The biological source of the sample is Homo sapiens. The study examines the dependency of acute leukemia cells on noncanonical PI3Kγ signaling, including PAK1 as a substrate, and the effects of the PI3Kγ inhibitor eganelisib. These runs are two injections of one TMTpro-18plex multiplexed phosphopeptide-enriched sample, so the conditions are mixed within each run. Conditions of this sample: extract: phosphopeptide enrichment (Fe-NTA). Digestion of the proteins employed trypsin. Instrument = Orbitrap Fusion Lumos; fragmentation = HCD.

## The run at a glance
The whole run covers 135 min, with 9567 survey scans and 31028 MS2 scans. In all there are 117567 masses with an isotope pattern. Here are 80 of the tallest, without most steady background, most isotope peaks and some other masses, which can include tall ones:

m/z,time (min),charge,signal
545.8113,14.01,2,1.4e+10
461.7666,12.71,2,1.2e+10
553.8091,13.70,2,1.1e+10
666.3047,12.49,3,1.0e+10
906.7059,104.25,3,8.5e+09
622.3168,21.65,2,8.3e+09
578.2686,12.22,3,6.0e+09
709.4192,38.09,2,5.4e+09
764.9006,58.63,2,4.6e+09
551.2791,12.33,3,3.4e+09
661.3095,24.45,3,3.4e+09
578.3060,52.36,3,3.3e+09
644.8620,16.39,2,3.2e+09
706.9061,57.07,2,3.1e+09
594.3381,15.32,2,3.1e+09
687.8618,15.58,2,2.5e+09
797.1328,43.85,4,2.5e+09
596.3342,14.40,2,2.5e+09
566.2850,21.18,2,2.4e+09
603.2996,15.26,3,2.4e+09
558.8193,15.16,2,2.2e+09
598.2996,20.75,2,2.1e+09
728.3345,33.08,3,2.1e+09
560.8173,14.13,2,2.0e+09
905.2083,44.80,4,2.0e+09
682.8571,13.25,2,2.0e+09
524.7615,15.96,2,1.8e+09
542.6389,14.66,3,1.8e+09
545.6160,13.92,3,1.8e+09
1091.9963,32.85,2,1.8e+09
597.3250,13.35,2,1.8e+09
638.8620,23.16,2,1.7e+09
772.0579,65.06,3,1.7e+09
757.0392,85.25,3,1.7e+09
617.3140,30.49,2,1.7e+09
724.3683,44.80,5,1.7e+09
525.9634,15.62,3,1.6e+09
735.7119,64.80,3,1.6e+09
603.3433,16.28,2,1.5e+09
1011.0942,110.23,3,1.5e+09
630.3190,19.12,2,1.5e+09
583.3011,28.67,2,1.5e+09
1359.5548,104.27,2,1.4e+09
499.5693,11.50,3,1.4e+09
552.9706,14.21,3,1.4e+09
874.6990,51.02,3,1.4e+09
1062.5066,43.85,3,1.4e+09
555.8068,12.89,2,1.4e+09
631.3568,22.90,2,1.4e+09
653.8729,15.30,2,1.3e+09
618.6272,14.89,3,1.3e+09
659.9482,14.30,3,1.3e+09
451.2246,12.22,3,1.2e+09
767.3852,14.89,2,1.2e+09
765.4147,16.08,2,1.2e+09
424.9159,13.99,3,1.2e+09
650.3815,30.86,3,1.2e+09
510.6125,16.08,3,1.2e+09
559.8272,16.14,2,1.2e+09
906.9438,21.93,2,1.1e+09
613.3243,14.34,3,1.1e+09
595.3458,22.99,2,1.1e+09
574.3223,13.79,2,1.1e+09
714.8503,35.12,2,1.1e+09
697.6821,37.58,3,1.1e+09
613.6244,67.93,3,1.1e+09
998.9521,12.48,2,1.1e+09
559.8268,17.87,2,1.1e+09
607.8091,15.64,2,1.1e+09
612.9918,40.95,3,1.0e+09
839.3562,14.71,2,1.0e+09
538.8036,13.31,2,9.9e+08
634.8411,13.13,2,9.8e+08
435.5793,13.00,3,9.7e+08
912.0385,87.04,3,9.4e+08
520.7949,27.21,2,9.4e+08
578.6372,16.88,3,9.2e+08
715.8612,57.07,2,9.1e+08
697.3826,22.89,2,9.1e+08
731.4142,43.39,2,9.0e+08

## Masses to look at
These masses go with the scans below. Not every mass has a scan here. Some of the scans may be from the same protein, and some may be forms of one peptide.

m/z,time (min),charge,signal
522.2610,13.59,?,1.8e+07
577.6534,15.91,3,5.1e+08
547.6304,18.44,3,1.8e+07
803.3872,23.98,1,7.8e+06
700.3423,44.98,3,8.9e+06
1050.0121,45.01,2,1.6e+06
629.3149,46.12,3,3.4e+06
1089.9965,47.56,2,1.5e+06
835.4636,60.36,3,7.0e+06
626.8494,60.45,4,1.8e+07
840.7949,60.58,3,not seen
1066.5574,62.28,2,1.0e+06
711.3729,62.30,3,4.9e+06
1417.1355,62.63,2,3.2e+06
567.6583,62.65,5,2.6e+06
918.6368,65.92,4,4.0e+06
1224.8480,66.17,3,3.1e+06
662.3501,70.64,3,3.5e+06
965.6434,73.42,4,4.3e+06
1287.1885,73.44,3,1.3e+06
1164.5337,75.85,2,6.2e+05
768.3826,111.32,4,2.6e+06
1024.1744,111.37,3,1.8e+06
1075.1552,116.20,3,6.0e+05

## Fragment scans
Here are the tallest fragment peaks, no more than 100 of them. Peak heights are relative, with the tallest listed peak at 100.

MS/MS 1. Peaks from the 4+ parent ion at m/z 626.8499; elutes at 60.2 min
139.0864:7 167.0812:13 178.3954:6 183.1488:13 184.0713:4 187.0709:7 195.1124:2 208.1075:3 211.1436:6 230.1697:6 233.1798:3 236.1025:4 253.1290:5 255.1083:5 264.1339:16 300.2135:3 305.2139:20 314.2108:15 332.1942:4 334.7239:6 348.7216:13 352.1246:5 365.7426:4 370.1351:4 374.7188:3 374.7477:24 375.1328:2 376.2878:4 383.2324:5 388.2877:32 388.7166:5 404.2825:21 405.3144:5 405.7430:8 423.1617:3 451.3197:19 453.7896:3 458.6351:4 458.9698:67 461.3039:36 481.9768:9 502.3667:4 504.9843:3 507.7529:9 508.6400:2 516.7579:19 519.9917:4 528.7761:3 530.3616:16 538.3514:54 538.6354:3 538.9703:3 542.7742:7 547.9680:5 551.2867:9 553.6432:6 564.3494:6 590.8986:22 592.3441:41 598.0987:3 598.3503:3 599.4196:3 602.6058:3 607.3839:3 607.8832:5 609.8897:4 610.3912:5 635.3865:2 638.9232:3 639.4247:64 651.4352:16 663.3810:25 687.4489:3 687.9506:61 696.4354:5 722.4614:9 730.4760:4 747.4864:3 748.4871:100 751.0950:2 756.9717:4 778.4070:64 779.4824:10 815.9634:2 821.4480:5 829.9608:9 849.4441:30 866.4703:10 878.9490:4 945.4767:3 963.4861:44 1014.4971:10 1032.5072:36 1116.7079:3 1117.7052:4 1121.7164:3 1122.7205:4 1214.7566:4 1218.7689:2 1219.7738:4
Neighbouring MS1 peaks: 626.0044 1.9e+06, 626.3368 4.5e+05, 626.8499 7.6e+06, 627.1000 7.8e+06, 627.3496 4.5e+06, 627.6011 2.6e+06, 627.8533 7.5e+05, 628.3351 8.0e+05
Peak annotations: {"y1 +K[TMTpro]": 451.32, "y2 +S": 538.35, "y3 +L": 651.44, "y4 +P": 748.49, "y4 2+": 374.75, "y5 2+ +K[TMTpro]": 590.90, "y6 2+ +P": 639.42, "y7 2+ +P": 687.95, "y7 3+": 458.97, "b1 +[TMTpro]-V": 404.28, "b2 +G": 461.30, "b3 +M": 592.34, "b4 +A": 663.38, "b5 +D": 778.41, "b6 +A": 849.44, "b7 +N": 963.49, "b11 2+": 878.95, "y4-H2O": 730.48, "y4-H2O 2+": 365.74, "y8-H3PO4 2+": 722.46, "y9-H3PO4 2+": 779.48, "b7-H2O": 945.48, "b8-H3PO4": 1032.51, "b11-H3PO4 2+": 829.96, "a1": 376.29, "a3": 564.35, "a4": 635.39, "a6": 821.45, "int. PL-CO": 183.15, "int. AD": 187.07, "int. PP": 195.11, "int. PL": 211.14, "int. GMAD": 375.13, "int. PK[TMTpro]-CO": 502.37, "int. PK[TMTpro]": 530.36, "tag ion": 305.21}
Sequences that fit:
* [TMTpro]-VGMADANS[Phospho]PPK[TMTpro]PLSK[TMTpro] (99%)

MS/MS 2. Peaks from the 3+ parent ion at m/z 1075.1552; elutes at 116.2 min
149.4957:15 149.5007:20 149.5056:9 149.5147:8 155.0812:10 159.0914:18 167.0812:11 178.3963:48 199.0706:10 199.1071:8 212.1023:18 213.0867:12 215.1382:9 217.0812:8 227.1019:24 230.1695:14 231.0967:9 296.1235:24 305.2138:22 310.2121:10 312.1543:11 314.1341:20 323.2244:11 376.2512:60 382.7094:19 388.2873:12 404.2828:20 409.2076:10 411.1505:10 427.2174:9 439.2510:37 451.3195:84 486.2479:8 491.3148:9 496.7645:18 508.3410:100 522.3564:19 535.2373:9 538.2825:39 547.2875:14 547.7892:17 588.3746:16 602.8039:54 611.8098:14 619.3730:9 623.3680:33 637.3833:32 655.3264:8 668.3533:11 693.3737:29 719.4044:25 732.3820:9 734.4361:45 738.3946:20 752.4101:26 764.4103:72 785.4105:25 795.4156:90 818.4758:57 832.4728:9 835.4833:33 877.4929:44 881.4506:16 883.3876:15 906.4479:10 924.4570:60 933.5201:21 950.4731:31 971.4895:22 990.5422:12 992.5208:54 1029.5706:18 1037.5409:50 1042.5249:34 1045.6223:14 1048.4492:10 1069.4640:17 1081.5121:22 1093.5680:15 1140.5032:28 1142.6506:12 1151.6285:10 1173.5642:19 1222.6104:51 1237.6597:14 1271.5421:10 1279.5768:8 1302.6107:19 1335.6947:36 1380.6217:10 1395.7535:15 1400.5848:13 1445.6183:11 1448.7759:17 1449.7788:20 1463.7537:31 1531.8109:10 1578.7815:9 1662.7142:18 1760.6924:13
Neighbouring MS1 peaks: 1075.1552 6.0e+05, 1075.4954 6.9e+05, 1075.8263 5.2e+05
Peak annotations: {"y1 +K[TMTpro]": 451.32, "y2 +G": 508.34, "y3 +D": 623.37, "y4 +D": 738.39, "y5 +G": 795.42, "y6 +E": 924.46, "y7 +L": 1037.54, "y9 +SL": 1237.66, "y11 +PE": 1463.75, "y11 2+": 732.38, "y12 +D": 1578.78, "b1 +[TMTpro]-A": 376.25, "b5": 883.39, "b6 +W": 1069.46, "b7 +A": 1140.50, "b8 +M": 1271.54, "b9 +E": 1400.58, "b13": 1760.69, "y2-NH3": 491.31, "y6-H2O": 906.45, "b5-H3PO4": 785.41, "b6-H3PO4": 971.49, "b7-H3PO4": 1042.52, "b8-H3PO4": 1173.56, "b9-H3PO4": 1302.61, "b13-H3PO4": 1662.71, "int. PES-H2O": 296.12, "int. PES": 314.13, "int. PESL": 427.22, "immonium W": 159.09, "tag ion": 305.21}
Sequences that fit:
* [TMTpro]-APS[Phospho]ENWAMEGGMDPESLLEGDDGK[TMTpro] (99%)

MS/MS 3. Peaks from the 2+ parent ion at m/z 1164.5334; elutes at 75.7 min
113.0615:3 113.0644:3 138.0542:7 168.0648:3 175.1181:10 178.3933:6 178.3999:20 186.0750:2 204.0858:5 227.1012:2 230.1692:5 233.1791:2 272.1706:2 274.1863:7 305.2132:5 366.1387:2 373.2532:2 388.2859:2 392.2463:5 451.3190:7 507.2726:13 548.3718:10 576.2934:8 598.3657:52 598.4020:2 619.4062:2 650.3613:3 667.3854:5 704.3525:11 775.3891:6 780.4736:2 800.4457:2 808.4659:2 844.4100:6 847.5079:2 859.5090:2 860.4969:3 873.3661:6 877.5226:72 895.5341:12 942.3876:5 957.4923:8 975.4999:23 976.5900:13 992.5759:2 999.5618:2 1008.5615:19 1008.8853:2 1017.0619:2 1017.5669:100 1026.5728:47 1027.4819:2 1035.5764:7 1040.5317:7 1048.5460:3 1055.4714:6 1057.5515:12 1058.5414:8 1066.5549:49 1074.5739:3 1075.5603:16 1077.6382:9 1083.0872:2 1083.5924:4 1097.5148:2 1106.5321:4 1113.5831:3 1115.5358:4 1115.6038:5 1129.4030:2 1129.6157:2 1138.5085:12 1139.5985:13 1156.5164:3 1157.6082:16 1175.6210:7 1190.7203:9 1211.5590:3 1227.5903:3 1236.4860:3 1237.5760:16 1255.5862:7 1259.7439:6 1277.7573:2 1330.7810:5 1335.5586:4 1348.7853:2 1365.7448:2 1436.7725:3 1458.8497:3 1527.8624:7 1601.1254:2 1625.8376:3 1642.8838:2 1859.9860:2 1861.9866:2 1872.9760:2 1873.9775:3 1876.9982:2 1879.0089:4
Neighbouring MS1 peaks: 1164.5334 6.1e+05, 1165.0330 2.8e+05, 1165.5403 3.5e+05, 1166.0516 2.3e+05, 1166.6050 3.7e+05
Peak annotations: {"y1 +R": 175.12, "y2 +V": 274.19, "y3 +V": 373.25, "y5 +PQ": 598.37, "y8 +PLS[Phospho]": 975.50, "y9 +V": 1074.57, "y10 +T": 1175.62, "b1 +[TMTpro]-S": 392.25, "b2 +D": 507.27, "b5 +S[Phospho]QA": 873.37, "y6-H3PO4": 667.39, "y7-H3PO4": 780.47, "y8-H3PO4": 877.52, "y8-H2O": 957.49, "y9-H3PO4": 976.59, "y9-NH3": 1057.55, "y10-H3PO4": 1077.64, "y10-H2O": 1157.61, "y11-H3PO4": 1190.72, "b3-H3PO4": 576.29, "b4-H3PO4": 704.35, "b5-H3PO4": 775.39, "b6-H3PO4": 942.39, "b7-H3PO4": 1055.47, "b8-H3PO4": 1156.52, "b8-H2O": 1236.49, "b9-H3PO4": 1255.59, "b9-H2O": 1335.56, "precursor-H3PO4 2+": 1115.54, "tag ion": 305.21}
Sequences that fit:
* [TMTpro]-SDS[Phospho]QAS[Phospho]LTVPLS[Phospho]PQVVR (99%)

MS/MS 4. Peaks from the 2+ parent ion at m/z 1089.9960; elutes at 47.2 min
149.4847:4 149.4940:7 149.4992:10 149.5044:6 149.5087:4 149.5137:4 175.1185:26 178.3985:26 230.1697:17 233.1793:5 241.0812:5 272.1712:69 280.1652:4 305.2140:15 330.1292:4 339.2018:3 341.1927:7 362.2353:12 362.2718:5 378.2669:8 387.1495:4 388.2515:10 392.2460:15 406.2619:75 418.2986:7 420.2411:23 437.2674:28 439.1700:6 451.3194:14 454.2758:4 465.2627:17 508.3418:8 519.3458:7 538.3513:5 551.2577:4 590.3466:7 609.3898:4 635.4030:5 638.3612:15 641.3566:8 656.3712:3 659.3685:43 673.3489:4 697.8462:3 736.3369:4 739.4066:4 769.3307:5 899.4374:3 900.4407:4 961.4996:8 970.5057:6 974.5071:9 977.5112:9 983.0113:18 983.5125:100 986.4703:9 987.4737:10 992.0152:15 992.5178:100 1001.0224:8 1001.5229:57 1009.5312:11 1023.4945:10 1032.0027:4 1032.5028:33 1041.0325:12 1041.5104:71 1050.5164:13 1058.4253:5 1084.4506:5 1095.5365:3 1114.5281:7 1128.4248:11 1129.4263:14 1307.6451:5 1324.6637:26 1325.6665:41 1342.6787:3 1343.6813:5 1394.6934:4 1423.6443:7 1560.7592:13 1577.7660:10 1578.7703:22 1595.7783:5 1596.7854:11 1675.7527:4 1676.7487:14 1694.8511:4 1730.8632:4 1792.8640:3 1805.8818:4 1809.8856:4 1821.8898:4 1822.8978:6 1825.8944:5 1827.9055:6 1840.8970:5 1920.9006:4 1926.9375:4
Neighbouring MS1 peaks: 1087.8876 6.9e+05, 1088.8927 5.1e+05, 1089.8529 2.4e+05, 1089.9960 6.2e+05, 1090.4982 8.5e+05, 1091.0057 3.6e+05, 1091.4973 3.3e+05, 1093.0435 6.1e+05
Peak annotations: {"y1 +R": 175.12, "y2 +P": 272.17, "y3 +S[Phospho]": 439.17, "y6 +PSL": 736.34, "y9 +SC[Carbamidomethyl]T": 1084.45, "b1 +[TMTpro]-T": 406.26, "b3 +PS": 590.35, "b7": 1095.54, "y3-H3PO4": 341.19, "y4-H3PO4": 454.28, "y6-H3PO4": 638.36, "y7-H3PO4": 739.41, "y8-H3PO4": 899.44, "y9-H3PO4": 986.47, "y10-H3PO4": 1114.53, "y12-H3PO4": 1324.66, "y15-H3PO4": 1675.75, "b4-H3PO4": 659.37, "a1": 378.27, "int. PLQ": 339.20, "tag ion": 305.21, "y8-H3PO4 isotope": 900.44, "y9-H3PO4 isotope": 987.47, "y12-H3PO4 isotope": 1325.67}
Sequences that fit:
* [TMTpro]-TPSS[Phospho]PLQSC[Carbamidomethyl]TPSLS[Phospho]PR (99%)

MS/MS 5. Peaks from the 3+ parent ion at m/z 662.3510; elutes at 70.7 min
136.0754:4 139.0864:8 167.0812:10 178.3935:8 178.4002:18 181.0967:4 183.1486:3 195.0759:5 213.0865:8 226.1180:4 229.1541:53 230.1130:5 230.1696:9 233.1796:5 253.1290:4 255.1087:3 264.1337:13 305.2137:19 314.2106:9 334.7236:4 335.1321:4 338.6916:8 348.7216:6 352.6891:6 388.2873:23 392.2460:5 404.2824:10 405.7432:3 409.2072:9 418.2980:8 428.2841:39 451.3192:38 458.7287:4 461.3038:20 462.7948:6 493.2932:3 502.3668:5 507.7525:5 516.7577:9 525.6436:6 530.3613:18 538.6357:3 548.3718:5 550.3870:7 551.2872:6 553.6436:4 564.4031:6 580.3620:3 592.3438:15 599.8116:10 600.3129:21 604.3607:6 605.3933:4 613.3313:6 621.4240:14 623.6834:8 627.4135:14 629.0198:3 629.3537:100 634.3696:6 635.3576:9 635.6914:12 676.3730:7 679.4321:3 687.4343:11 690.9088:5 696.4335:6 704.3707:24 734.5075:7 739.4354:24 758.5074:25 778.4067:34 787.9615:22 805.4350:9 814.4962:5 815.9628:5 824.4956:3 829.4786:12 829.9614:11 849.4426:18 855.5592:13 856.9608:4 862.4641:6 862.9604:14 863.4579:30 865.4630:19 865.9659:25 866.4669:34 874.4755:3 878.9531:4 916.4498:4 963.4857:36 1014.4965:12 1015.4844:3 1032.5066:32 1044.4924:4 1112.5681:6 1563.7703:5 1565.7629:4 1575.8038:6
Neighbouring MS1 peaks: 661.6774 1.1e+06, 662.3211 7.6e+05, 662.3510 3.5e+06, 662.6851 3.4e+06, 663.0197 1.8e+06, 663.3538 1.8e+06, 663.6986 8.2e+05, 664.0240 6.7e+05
Compared with scan 1, this peptide measures about 519.34 Da lighter. Shared peaks include that scan's b1, b2, b3, b5, b6, b7 and b11 2+. Shifted by that mass, divided by the ion's charge: that scan's y4 to 229.15 (y2 here), y7 2+ to 428.28 (y5 2+ here).
Peak annotations: {"y2 +PL": 229.15, "y4 +PK[TMTpro]": 758.51, "y5 +P": 855.56, "y5 2+": 428.28, "b1 +[TMTpro]-V": 404.28, "b2 +G": 461.30, "b3 +M": 592.34, "b5 +AD": 778.41, "b6 +A": 849.44, "b7 +N": 963.49, "b11 2+": 878.95, "y6-H3PO4 2+": 462.79, "b8-H3PO4": 1032.51, "b11-H3PO4 2+": 829.96, "int. PPK[TMTpro]": 627.41, "tag ion": 305.21}
Sequences that fit:
* [TMTpro]-VGMADANS[Phospho]PPK[TMTpro]PL (99%)

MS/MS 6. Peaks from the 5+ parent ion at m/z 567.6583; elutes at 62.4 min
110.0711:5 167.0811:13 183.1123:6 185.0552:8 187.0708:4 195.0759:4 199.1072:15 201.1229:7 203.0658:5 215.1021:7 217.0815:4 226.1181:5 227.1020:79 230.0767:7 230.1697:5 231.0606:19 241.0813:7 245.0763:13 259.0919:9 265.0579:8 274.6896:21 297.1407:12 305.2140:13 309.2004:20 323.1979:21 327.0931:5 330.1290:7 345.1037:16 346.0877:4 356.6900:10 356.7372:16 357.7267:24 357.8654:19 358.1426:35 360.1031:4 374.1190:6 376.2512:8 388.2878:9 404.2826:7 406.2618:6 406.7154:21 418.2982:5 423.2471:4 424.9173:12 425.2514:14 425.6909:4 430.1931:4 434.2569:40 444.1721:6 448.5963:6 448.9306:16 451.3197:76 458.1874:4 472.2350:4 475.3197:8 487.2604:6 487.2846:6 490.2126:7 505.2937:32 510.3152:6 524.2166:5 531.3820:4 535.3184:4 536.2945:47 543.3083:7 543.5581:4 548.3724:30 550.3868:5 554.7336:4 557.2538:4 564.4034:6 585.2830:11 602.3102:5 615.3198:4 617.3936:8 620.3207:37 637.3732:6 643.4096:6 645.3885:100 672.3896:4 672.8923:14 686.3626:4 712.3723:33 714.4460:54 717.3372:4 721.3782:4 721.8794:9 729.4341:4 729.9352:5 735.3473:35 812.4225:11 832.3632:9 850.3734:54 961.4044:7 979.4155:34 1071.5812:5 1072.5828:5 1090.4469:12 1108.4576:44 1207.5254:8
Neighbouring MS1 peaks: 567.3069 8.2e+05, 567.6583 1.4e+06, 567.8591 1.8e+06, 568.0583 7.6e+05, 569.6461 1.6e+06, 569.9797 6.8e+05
Peak annotations: {"y1 +K[TMTpro]": 451.32, "y2 +P": 548.37, "y2 2+": 274.69, "y4 +PS[Phospho]": 812.42, "y4 2+": 406.72, "y5 2+ +M": 472.24, "y7 2+ +PE": 585.28, "b1 +[TMTpro]-E": 434.26, "b2 +A": 505.29, "b3 +D": 620.32, "b4 +D": 735.35, "b5 +D": 850.37, "b6 +E": 979.42, "b7 +E": 1108.46, "b8 +V": 1207.53, "y3-H3PO4": 617.39, "y3-H3PO4 2+": 309.20, "y4-H3PO4": 714.45, "y4-H3PO4 2+": 357.73, "y5-H3PO4 2+": 423.25, "y7-H3PO4": 1071.58, "y7-H3PO4 2+": 536.29, "b2-H2O": 487.28, "b3-H2O": 602.31, "b4-H2O": 717.34, "b5-H2O": 832.36, "b6-H2O": 961.40, "b7-H2O": 1090.45, "a1": 406.26, "int. AD": 187.07, "int. PE-CO": 199.11, "int. DD-CO": 203.07, "int. VD": 215.10, "int. DE-CO": 217.08, "int. PE": 227.10, "int. DN": 230.08, "int. DD": 231.06, "int. EE-H2O": 241.08, "int. DE": 245.08, "int. EE": 259.09, "int. PS[Phospho]": 265.06, "int. VDD": 330.13, "int. DDN": 345.10, "int. DDD": 346.09, "int. PEM": 358.14, "int. DDE": 360.10, "int. DEE": 374.12, "int. VDDN": 444.17, "int. DDNI": 458.19, "tag ion": 305.21, "y7-H3PO4 isotope": 1072.58}
Sequences that fit:
* [TMTpro]-EADDDEEVDDNIPEMPS[Phospho]PK[TMTpro] via the M+1 peak (98%)

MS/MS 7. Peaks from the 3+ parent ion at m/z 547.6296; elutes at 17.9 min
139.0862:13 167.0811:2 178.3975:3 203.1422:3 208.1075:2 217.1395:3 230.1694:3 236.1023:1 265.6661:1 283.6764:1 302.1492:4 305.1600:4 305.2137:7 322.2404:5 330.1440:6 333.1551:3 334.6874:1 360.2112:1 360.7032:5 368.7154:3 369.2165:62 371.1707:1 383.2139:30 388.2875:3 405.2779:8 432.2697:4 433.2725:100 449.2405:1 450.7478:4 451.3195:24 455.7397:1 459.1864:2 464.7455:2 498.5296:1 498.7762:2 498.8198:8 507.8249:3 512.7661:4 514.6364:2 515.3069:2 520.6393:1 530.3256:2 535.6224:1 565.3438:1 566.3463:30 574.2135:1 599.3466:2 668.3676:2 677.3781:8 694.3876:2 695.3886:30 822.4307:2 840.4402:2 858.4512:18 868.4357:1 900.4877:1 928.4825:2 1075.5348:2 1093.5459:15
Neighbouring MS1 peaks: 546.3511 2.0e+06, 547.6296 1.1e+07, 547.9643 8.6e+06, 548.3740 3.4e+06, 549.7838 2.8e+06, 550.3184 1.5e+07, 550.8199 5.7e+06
Peak annotations: none made
Sequences that fit: none found

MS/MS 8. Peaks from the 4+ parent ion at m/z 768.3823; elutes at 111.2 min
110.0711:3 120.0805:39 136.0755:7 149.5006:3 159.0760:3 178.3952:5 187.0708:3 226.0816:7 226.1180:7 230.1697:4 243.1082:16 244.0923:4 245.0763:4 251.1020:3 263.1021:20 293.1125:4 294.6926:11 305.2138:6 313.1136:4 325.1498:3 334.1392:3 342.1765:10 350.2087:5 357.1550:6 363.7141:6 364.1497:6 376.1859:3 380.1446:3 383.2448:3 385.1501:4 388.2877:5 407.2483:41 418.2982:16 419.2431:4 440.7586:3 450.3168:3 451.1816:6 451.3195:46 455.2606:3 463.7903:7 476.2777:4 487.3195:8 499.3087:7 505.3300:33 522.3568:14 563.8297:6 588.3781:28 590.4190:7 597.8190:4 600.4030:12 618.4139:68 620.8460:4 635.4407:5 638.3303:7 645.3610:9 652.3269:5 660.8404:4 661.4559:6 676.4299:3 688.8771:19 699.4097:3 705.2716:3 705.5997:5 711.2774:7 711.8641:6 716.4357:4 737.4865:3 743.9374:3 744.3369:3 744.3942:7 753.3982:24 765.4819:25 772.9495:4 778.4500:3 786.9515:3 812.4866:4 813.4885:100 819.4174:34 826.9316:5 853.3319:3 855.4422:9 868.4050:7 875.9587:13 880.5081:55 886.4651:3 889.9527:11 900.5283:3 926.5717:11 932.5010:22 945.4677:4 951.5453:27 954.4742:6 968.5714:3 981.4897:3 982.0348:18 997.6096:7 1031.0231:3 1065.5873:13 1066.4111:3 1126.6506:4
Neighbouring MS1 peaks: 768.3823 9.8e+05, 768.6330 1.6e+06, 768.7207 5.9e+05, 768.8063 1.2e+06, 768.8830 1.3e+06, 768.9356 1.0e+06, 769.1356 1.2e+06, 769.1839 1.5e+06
Peak annotations: {"y1 +K[TMTpro]": 451.32, "y2 +H": 588.38, "y2 2+": 294.69, "y3 +Q": 716.44, "y4 +P": 813.49, "y4 2+": 407.25, "y5 +L": 926.57, "y5 2+": 463.79, "y6 +A": 997.61, "y6 2+": 499.31, "y7 +E": 1126.65, "y7 2+": 563.83, "y8 2+ +Y": 645.36, "y9 2+ +S": 688.88, "y10 2+ +E": 753.40, "y11 2+ +F": 826.93, "y12 2+ +G": 855.44, "b1 +[TMTpro]-L": 418.30, "b2 +S": 505.33, "b3 +I": 618.41, "b4 +F": 765.48, "b5 +D": 880.51, "b6 +A": 951.55, "b7 +N": 1065.59, "y3-NH3": 699.41, "y3-NH3 2+": 350.21, "y10-H2O 2+": 744.39, "y13-H3PO4 2+": 889.95, "y14-H3PO4 2+": 954.47, "b2-H2O": 487.32, "b3-H2O": 600.40, "a3": 590.42, "a4": 737.49, "int. DA-CO": 159.08, "int. DA": 187.07, "int. NE-H2O": 226.08, "int. PQ": 226.12, "int. NE": 244.09, "int. SY": 251.10, "int. FD": 263.10, "int. YE": 293.11, "int. FDA": 334.14, "int. FES": 364.15, "int. IFD": 376.19, "int. ESY": 380.14, "int. SYEA": 451.18, "immonium H": 110.07, "immonium F": 120.08, "immonium Y": 136.08, "tag ion": 305.21}
Sequences that fit:
* [TMTpro]-LSIFDANES[Phospho]GFESYEALPQHK[TMTpro] (99%)

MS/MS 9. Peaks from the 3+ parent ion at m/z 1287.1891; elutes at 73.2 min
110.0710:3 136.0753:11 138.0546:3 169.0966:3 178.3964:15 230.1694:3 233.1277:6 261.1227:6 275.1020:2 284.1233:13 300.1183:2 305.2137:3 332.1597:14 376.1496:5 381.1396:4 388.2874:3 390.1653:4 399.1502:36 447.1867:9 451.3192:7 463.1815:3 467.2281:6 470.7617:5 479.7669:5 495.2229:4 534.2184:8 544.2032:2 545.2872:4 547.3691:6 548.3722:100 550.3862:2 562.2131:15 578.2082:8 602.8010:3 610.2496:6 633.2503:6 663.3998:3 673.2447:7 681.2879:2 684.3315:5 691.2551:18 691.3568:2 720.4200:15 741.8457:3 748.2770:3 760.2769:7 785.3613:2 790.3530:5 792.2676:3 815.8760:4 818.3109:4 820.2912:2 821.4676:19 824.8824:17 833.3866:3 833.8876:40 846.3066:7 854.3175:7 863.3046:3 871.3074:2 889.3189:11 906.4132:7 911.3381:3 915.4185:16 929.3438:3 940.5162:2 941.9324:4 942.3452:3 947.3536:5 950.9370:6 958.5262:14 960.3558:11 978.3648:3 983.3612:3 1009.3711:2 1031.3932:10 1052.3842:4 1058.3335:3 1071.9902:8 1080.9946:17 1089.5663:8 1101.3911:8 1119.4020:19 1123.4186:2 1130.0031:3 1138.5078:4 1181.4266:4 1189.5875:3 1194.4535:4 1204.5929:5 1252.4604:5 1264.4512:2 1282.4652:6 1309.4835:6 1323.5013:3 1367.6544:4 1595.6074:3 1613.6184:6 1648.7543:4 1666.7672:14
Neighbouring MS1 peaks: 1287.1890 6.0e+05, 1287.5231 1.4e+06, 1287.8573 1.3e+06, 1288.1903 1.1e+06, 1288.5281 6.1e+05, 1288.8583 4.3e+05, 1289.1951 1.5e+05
Peak annotations: {"y1 +K[TMTpro]": 451.32, "y2 +P": 548.37, "y3 +D": 663.40, "y4 +G": 720.42, "y5 +T": 821.47, "y6 +H": 958.53, "y6 2+": 479.77, "y7 +M": 1089.57, "y7 2+": 545.29, "y8 +D": 1204.59, "y8 2+": 602.80, "y9 +Y": 1367.65, "y9 2+": 684.33, "y10 2+ +D": 741.85, "y11 2+ +S": 785.36, "y12 +P": 1666.77, "y12 2+": 833.89, "y13 2+ +Y": 915.42, "y14 2+ +A": 950.94, "y16 2+ +PY": 1080.99, "y17 2+ +D": 1138.51, "b3 +[Acetyl]-SYP": 390.17, "b6 +ADD": 691.26, "b7 +Y": 854.32, "b8 +E": 983.36, "y6-H2O": 940.52, "y6-H2O 2+": 470.76, "y12-H2O": 1648.75, "y12-H2O 2+": 824.88, "y13-H2O 2+": 906.41, "y14-H2O 2+": 941.93, "y16-H2O 2+": 1071.99, "y17-NH3 2+": 1130.00, "b2-H2O": 275.10, "b6-H2O": 673.24, "b9-H3PO4": 1052.38, "b10-H3PO4": 1181.43, "b11-H3PO4": 1252.46, "b12-H3PO4": 1323.50, "int. PA": 169.10, "int. YP-CO": 233.13, "int. YP": 261.12, "int. PAD": 284.12, "int. PSD": 300.12, "int. YPA": 332.16, "int. YDP": 376.15, "int. PADD": 399.15, "int. YPAD": 447.19, "int. YPSD": 463.18, "int. PYAY": 495.22, "int. PADDY": 562.21, "int. PSDYD": 578.21, "immonium H": 110.07, "immonium Y": 136.08, "tag ion": 305.21}
Sequences that fit:
* [Acetyl]-SYPADDYES[Phospho]EAAYDPYAYPSDYDMHTGDPK[TMTpro] (95%)

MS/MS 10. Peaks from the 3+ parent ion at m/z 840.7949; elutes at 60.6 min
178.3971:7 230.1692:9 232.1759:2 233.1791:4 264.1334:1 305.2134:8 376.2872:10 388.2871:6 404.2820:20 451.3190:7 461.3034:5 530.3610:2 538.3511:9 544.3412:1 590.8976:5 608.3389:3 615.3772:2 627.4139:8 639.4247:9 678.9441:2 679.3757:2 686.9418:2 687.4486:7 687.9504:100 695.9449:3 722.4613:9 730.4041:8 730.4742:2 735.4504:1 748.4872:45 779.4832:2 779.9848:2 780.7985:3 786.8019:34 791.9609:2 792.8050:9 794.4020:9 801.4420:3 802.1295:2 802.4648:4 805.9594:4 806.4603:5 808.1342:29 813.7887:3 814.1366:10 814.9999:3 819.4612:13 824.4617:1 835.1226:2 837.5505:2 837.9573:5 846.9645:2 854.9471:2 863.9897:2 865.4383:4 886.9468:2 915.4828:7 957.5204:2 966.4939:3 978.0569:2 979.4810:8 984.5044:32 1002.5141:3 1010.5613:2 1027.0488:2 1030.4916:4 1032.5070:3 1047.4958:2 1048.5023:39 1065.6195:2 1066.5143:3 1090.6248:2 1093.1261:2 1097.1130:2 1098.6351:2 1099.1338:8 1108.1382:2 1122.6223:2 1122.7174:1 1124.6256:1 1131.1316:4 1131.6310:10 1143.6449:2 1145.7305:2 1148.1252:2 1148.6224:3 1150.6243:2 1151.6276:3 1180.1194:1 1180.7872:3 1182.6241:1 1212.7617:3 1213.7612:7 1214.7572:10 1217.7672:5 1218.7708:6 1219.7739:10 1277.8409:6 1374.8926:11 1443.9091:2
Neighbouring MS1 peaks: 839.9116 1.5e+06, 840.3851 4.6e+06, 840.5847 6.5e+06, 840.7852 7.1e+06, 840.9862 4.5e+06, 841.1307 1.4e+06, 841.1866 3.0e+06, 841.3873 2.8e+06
Against scan 1, this peptide measures about 15.99 Da heavier. The peaks in common include that scan's b1, b2, y1, y2, y4, y5 2+, y6 2+ and y7 2+. Moved by the same mass: scan 1's b3 to 608.34, b4 to 679.38, b5 to 794.40, b6 to 865.44, b7 to 979.48.
Peak annotations: {"y1 +K[TMTpro]": 451.32, "y2 +S": 538.35, "y4 +PL": 748.49, "y5 +K[TMTpro]": 1180.79, "y5 2+": 590.90, "y6 +P": 1277.84, "y6 2+": 639.42, "y7 +P": 1374.89, "y7 2+": 687.95, "y10 2+ +ANS[Phospho]": 863.99, "b1 +[TMTpro]-V": 404.28, "b2 +G": 461.30, "b3 +M[Oxidation]": 608.34, "b4 +A": 679.38, "b5 +D": 794.40, "b6 +A": 865.44, "b7 +N": 979.48, "b11 2+": 886.95, "y4-H2O": 730.47, "y7-H2O 2+": 678.94, "y8-H3PO4": 1443.91, "y8-H3PO4 2+": 722.46, "y9-H3PO4 2+": 779.48, "y9-H2O 2+": 819.46, "y10-H3PO4 2+": 815.00, "b3-CH4SO": 544.34, "b4-CH4SO": 615.38, "b5-CH4SO": 730.40, "b6-CH4SO": 801.44, "b7-CH4SO": 915.48, "b8-H3PO4": 1048.50, "b11-H3PO4 2+": 837.96, "a1": 376.29, "precursor-H3PO4 3+": 808.13, "precursor-NH3 3+": 835.12, "int. PK[TMTpro]": 530.36, "int. PPK[TMTpro]": 627.41, "int. PPK[TMTpro]PL": 837.55, "tag ion": 305.21, "y9-H3PO4 2+ isotope": 779.98}
Sequences that fit:
* [TMTpro]-VGM[Oxidation]ADANS[Phospho]PPK[TMTpro]PLSK[TMTpro] (99%)

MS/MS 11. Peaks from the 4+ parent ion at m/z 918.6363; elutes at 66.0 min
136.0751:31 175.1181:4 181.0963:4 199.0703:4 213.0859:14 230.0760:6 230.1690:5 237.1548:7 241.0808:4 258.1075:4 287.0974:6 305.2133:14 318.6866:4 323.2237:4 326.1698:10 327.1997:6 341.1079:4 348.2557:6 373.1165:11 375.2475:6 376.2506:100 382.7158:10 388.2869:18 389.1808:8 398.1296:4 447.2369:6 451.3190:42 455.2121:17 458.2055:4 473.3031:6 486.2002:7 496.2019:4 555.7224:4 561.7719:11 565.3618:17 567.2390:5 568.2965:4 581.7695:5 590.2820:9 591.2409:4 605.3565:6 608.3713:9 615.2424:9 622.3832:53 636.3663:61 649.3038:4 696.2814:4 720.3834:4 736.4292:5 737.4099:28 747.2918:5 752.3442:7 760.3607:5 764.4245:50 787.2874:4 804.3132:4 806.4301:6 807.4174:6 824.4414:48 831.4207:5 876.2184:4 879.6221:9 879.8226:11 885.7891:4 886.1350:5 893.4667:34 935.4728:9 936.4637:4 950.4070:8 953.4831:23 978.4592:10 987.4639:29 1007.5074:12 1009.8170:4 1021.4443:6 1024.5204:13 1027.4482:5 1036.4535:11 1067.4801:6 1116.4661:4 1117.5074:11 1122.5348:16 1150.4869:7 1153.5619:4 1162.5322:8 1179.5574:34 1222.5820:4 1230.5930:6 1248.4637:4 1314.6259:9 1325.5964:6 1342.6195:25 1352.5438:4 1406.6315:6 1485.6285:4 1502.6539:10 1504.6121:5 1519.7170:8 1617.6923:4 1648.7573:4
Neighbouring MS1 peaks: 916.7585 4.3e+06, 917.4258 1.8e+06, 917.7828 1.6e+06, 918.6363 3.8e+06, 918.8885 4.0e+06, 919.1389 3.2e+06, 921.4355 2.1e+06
Peak annotations: {"y1 +K[TMTpro]": 451.32, "y2 +N": 565.36, "y3 +G": 622.38, "y4 +D": 737.41, "y5 +S": 824.44, "y6 +E": 953.48, "y7 +A": 1024.52, "y8 +E": 1153.56, "b1 +[TMTpro]-A": 376.25, "b2 +P": 473.30, "b3 +Y": 636.37, "b4 +Q": 764.42, "b5 +E": 893.47, "b6 +N": 1007.51, "b7 +D": 1122.53, "b8 +G": 1179.56, "b9 +Y": 1342.62, "b10 +C[Carbamidomethyl]": 1502.65, "y3-NH3": 605.36, "y4-NH3": 720.38, "y5-H2O": 806.43, "y5-NH3": 807.42, "y6-H2O": 935.47, "y6-NH3": 936.46, "y9-H3PO4": 1222.58, "y11-H3PO4": 1504.61, "y12-H3PO4": 1617.69, "y16-H3PO4 2+": 1036.45, "y17-H3PO4 2+": 1116.47, "b8-NH3": 1162.53, "b9-NH3": 1325.60, "b10-NH3": 1485.63, "a1": 348.26, "a3": 608.37, "a4": 736.43, "a9": 1314.63, "int. PD": 213.09, "int. ND": 230.08, "int. QE": 258.11, "int. NDG": 287.10, "int. PDL": 326.17, "int. C[Carbamidomethyl]PD": 373.12, "int. PYQ": 389.18, "int. PDLE": 455.21, "int. C[Carbamidomethyl]PDL": 486.20, "int. PDLEL": 568.30, "int. PYQEND": 747.29, "immonium Y": 136.08, "tag ion": 305.21}
Sequences that fit:
* [TMTpro]-APYQENDGYC[Carbamidomethyl]PDLELS[Phospho]DS[Phospho]EAESDGNK[TMTpro] (99%)

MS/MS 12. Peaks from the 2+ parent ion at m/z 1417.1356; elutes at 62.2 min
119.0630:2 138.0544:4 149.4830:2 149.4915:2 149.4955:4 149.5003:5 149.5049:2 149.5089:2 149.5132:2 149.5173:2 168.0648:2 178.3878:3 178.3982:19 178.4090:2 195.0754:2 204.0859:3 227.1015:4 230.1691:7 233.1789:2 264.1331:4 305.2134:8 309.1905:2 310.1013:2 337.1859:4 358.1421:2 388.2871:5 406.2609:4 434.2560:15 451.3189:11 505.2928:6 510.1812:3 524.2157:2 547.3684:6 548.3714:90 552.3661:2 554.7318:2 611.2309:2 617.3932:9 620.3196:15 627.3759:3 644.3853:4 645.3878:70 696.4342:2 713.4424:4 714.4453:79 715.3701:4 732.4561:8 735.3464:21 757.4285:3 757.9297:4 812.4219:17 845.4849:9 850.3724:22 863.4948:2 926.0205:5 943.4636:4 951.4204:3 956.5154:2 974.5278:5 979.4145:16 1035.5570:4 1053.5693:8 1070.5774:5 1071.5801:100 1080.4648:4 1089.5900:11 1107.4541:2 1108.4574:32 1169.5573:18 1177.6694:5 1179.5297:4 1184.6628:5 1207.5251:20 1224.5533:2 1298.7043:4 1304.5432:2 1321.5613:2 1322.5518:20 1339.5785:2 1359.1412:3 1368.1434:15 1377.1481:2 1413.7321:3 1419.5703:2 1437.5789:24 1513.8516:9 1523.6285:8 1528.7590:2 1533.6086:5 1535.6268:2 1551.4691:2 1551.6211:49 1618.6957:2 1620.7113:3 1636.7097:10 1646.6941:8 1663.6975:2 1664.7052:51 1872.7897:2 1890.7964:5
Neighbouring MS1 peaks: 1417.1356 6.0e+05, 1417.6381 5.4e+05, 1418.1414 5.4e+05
Peak annotations: {"y1 +K[TMTpro]": 451.32, "y2 +P": 548.37, "y3 +S[Phospho]": 715.37, "y4 +P": 812.42, "y5 +M": 943.46, "y7 +PE": 1169.56, "b1 +[TMTpro]-E": 434.26, "b2 +A": 505.29, "b3 +D": 620.32, "b4 +D": 735.35, "b5 +D": 850.37, "b6 +E": 979.41, "b7 +E": 1108.46, "b8 +V": 1207.53, "b9 +D": 1322.55, "b10 +D": 1437.58, "b11 +N": 1551.62, "b12 +I": 1664.71, "b14 +PE": 1890.80, "y3-H3PO4": 617.39, "y4-H3PO4": 714.45, "y5-H3PO4": 845.48, "y6-H3PO4": 974.53, "y7-H3PO4": 1071.58, "y8-H3PO4": 1184.66, "y9-H3PO4": 1298.70, "y10-H3PO4": 1413.73, "y11-H3PO4": 1528.76, "b9-H2O": 1304.54, "b10-H2O": 1419.57, "b11-H2O": 1533.61, "b12-H2O": 1646.69, "b14-H2O": 1872.79, "a1": 406.26, "a6": 951.42, "a7": 1080.46, "a8": 1179.53, "a11": 1523.63, "a12": 1636.71, "precursor-H3PO4 2+": 1368.14, "int. PE": 227.10, "int. PEM": 358.14, "tag ion": 305.21}
Sequences that fit:
* [TMTpro]-EADDDEEVDDNIPEMPS[Phospho]PK[TMTpro] (99%)

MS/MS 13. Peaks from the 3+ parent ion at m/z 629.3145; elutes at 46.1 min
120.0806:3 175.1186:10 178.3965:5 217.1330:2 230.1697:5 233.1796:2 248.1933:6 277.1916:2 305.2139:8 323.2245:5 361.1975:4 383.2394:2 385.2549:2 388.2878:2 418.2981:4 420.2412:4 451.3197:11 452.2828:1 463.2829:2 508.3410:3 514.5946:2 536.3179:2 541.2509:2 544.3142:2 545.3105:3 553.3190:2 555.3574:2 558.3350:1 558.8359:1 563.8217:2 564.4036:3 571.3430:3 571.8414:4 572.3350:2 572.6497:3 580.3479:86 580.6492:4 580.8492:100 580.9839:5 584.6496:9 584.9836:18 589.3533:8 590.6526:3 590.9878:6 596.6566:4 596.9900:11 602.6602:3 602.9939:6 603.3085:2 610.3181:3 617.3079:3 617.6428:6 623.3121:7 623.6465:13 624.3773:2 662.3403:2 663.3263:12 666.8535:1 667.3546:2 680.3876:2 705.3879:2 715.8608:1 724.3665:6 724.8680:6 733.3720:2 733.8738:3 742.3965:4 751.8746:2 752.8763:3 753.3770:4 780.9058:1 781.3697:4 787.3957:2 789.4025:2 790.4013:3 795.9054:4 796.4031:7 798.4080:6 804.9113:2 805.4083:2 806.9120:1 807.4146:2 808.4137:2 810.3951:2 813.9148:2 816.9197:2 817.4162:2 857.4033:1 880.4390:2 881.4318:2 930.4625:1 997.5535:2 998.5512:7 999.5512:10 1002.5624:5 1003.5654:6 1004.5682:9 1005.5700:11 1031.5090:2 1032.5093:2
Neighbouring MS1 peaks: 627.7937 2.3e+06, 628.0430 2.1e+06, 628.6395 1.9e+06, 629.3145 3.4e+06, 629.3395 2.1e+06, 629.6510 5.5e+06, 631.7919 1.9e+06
Peak annotations: none made
Sequences that fit: unassigned

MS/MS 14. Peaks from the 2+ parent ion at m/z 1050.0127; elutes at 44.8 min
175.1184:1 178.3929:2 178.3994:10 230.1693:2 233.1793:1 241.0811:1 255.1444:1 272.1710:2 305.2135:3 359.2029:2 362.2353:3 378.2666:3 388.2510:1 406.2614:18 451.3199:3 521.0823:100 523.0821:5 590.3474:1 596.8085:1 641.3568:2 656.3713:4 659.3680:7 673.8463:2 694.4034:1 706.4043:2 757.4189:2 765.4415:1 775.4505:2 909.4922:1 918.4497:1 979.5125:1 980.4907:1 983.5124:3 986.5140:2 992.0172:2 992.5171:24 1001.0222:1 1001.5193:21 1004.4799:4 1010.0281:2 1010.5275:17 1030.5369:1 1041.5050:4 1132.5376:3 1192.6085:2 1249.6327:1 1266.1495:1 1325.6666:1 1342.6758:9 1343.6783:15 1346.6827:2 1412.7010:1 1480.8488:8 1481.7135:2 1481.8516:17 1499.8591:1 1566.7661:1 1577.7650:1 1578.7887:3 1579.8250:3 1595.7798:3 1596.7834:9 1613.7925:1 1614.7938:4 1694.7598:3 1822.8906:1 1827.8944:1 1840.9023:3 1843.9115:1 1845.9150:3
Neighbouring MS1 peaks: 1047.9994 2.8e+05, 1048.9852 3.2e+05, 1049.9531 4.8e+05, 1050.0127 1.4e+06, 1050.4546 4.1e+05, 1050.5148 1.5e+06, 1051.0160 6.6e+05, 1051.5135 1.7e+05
Relative to scan 4, the neutral mass is about 79.97 Da lighter. The peaks in common include that scan's b1, b3, y1 and y2. Shifted by that mass: that scan's y3 to 359.20, y6 to 656.37, y9 to 1004.48.
Peak annotations: {"y1 +R": 175.12, "y2 +P": 272.17, "y3 +S": 359.20, "y6 +PSL": 656.37, "y7 +T": 757.42, "y9 +SC[Carbamidomethyl]": 1004.48, "y10 +Q": 1132.54, "y12 +PL": 1342.68, "b1 +[TMTpro]-T": 406.26, "b3 +PS": 590.35, "y2-NH3": 255.14, "y15-H3PO4": 1595.78, "b4-H3PO4": 659.37, "a1": 378.27, "precursor-H3PO4 2+": 1001.02, "precursor-NH3 2+": 1041.51, "tag ion": 305.21}
Sequences that fit:
* [TMTpro]-TPSS[Phospho]PLQSC[Carbamidomethyl]TPSLSPR (98%)

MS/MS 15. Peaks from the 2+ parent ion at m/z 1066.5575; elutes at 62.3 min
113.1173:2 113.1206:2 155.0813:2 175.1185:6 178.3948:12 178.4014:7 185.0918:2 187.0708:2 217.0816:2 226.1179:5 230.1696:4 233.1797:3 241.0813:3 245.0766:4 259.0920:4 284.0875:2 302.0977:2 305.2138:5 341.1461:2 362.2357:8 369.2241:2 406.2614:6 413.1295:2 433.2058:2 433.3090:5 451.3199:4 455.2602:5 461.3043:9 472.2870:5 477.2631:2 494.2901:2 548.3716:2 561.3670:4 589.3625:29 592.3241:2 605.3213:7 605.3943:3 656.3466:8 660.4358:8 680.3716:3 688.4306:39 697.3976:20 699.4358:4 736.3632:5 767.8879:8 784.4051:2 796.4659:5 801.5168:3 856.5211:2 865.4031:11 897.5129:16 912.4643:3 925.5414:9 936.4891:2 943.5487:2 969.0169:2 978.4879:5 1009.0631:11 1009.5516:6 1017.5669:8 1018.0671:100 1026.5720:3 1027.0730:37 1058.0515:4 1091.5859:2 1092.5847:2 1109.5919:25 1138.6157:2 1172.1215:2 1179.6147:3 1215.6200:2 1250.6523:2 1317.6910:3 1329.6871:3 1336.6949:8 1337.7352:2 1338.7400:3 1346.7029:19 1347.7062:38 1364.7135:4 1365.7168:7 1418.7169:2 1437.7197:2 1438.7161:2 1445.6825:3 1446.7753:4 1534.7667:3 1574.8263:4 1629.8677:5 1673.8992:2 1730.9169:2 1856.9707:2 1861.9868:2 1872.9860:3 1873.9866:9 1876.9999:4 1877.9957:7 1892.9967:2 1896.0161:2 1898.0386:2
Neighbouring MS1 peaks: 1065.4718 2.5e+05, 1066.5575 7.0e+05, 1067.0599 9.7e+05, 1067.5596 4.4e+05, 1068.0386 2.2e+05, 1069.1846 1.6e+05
Peak annotations: {"y1 +R": 175.12, "y4 +PSL": 472.29, "y6 +PQ": 697.40, "y7 +V": 796.47, "y8 +T": 897.51, "y10 +PD": 1109.59, "b1 +[TMTpro]-G": 362.24, "b2 +V": 461.30, "b3 +Q": 589.36, "b4 +V": 688.43, "b6 +PA": 856.52, "y4-NH3": 455.26, "y6-NH3": 680.37, "y10-H2O": 1091.59, "y13-H3PO4": 1346.70, "b7-H3PO4": 925.54, "b11-H3PO4": 1337.74, "a2": 433.31, "a3": 561.37, "a4": 660.44, "precursor-H3PO4 2+": 1017.57, "precursor-NH3 2+": 1058.05, "tag ion": 305.21, "y10-H2O isotope": 1092.58, "b11-H3PO4 isotope": 1338.74}
Sequences that fit:
* [TMTpro]-GVQVPAS[Phospho]PDTVPQPSLR (99%)

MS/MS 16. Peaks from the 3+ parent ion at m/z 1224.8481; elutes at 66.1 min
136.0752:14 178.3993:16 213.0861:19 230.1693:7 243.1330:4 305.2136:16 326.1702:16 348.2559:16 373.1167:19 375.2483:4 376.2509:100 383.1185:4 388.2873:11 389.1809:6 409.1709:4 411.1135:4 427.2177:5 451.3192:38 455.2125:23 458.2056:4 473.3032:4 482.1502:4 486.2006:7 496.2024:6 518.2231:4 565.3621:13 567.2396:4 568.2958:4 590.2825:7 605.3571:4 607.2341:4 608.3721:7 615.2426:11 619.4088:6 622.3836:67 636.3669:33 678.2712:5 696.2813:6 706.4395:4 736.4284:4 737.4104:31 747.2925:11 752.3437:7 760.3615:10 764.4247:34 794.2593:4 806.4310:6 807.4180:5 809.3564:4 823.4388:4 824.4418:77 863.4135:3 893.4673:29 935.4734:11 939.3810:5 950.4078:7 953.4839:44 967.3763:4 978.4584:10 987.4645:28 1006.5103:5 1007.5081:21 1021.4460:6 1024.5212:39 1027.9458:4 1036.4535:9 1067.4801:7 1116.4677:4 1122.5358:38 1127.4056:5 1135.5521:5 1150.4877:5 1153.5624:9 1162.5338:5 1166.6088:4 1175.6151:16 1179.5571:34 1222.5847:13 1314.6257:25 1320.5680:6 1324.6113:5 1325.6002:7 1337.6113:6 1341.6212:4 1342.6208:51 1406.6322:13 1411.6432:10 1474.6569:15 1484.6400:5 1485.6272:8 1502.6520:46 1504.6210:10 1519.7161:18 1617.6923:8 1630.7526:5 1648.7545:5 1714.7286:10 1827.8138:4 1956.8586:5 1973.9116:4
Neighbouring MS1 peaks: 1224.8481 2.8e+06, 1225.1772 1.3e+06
Peak annotations: {"y1 +K[TMTpro]": 451.32, "y2 +N": 565.36, "y3 +G": 622.38, "y4 +D": 737.41, "y5 +S": 824.44, "y6 +E": 953.48, "y7 +A": 1024.52, "y8 +E": 1153.56, "y9 +S[Phospho]": 1320.57, "b1 +[TMTpro]-A": 376.25, "b2 +P": 473.30, "b3 +Y": 636.37, "b4 +Q": 764.42, "b5 +E": 893.47, "b6 +N": 1007.51, "b7 +D": 1122.54, "b8 +G": 1179.56, "b9 +Y": 1342.62, "b10 +C[Carbamidomethyl]": 1502.65, "b12 +PD": 1714.73, "b13 +L": 1827.81, "b14 +E": 1956.86, "y3-NH3": 605.36, "y5-H2O": 806.43, "y5-NH3": 807.42, "y6-H2O": 935.47, "y7-H2O": 1006.51, "y8-H2O": 1135.55, "y9-H3PO4": 1222.58, "y10-H3PO4": 1337.61, "y11-H3PO4": 1504.62, "y12-H3PO4": 1617.69, "y12-H3PO4 2+": 809.36, "y16-H3PO4 2+": 1036.45, "y17-H3PO4 2+": 1116.47, "b8-NH3": 1162.53, "b9-H2O": 1324.61, "b9-NH3": 1325.60, "b10-H2O": 1484.64, "b10-NH3": 1485.63, "a1": 348.26, "a3": 608.37, "a4": 736.43, "a9": 1314.63, "a10": 1474.66, "int. PD": 213.09, "int. LE": 243.13, "int. PDL": 326.17, "int. C[Carbamidomethyl]PD": 373.12, "int. PYQ": 389.18, "int. PDLE": 455.21, "int. C[Carbamidomethyl]PDL": 486.20, "int. PYQE": 518.22, "int. PDLEL": 568.30, "int. PYQEND": 747.29, "immonium Y": 136.08, "tag ion": 305.21}
Sequences that fit:
* [TMTpro]-APYQENDGYC[Carbamidomethyl]PDLELS[Phospho]DS[Phospho]EAESDGNK[TMTpro] via the M+1 peak (99%)

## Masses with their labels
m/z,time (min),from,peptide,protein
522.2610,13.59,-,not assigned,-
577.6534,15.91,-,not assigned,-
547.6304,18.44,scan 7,not assigned,-
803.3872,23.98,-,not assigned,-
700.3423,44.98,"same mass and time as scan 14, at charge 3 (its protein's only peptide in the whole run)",[TMTpro]-TPSS[Phospho]PLQSC[Carbamidomethyl]TPSLSPR,ACD (rests on one peptide)
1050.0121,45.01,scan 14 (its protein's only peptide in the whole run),[TMTpro]-TPSS[Phospho]PLQSC[Carbamidomethyl]TPSLSPR,ACD (rests on one peptide)
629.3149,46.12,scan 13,not assigned,-
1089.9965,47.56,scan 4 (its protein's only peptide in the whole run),[TMTpro]-TPSS[Phospho]PLQSC[Carbamidomethyl]TPSLS[Phospho]PR,ACD (rests on one peptide)
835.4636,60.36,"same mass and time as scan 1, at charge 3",[TMTpro]-VGMADANS[Phospho]PPK[TMTpro]PLSK[TMTpro],DNMT1
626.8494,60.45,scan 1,[TMTpro]-VGMADANS[Phospho]PPK[TMTpro]PLSK[TMTpro],DNMT1
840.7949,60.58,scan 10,[TMTpro]-VGM[Oxidation]ADANS[Phospho]PPK[TMTpro]PLSK[TMTpro],DNMT1
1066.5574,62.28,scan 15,[TMTpro]-GVQVPAS[Phospho]PDTVPQPSLR,JADE3
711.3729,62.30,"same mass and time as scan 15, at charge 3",[TMTpro]-GVQVPAS[Phospho]PDTVPQPSLR,JADE3
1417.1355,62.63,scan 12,[TMTpro]-EADDDEEVDDNIPEMPS[Phospho]PK[TMTpro],DNMT1
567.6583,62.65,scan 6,[TMTpro]-EADDDEEVDDNIPEMPS[Phospho]PK[TMTpro] via the M+1 peak,DNMT1
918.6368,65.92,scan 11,[TMTpro]-APYQENDGYC[Carbamidomethyl]PDLELS[Phospho]DS[Phospho]EAESDGNK[TMTpro],JADE3
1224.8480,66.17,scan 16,[TMTpro]-APYQENDGYC[Carbamidomethyl]PDLELS[Phospho]DS[Phospho]EAESDGNK[TMTpro] via the M+1 peak,JADE3
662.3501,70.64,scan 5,[TMTpro]-VGMADANS[Phospho]PPK[TMTpro]PL,DNMT1
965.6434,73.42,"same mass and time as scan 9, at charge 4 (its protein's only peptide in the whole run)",[Acetyl]-SYPADDYES[Phospho]EAAYDPYAYPSDYDMHTGDPK[TMTpro],EIF3L (rests on one peptide)
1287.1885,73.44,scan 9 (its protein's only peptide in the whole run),[Acetyl]-SYPADDYES[Phospho]EAAYDPYAYPSDYDMHTGDPK[TMTpro],EIF3L (rests on one peptide)
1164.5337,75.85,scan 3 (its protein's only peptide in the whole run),[TMTpro]-SDS[Phospho]QAS[Phospho]LTVPLS[Phospho]PQVVR,SMCR8 (rests on one peptide)
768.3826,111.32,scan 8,[TMTpro]-LSIFDANES[Phospho]GFESYEALPQHK[TMTpro],DNMT1
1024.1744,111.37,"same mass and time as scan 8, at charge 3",[TMTpro]-LSIFDANES[Phospho]GFESYEALPQHK[TMTpro],DNMT1
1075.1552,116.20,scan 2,[TMTpro]-APS[Phospho]ENWAMEGGMDPESLLEGDDGK[TMTpro],DNMT1

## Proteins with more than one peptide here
- Scans 1, 2, 5, 6, 8, 10 and 12: 5 peptides of DNA (cytosine-5)-methyltransferase 1 (DNMT1, P26358). These scans cover residues 120-134, 386-406, 698-716 and 838-861 of its 1616 residues.
- Scans 11, 15 and 16: 2 peptides of Protein Jade-3 (JADE3, Q92613). These scans cover residues 79-95 and 759-784 of its 823 residues.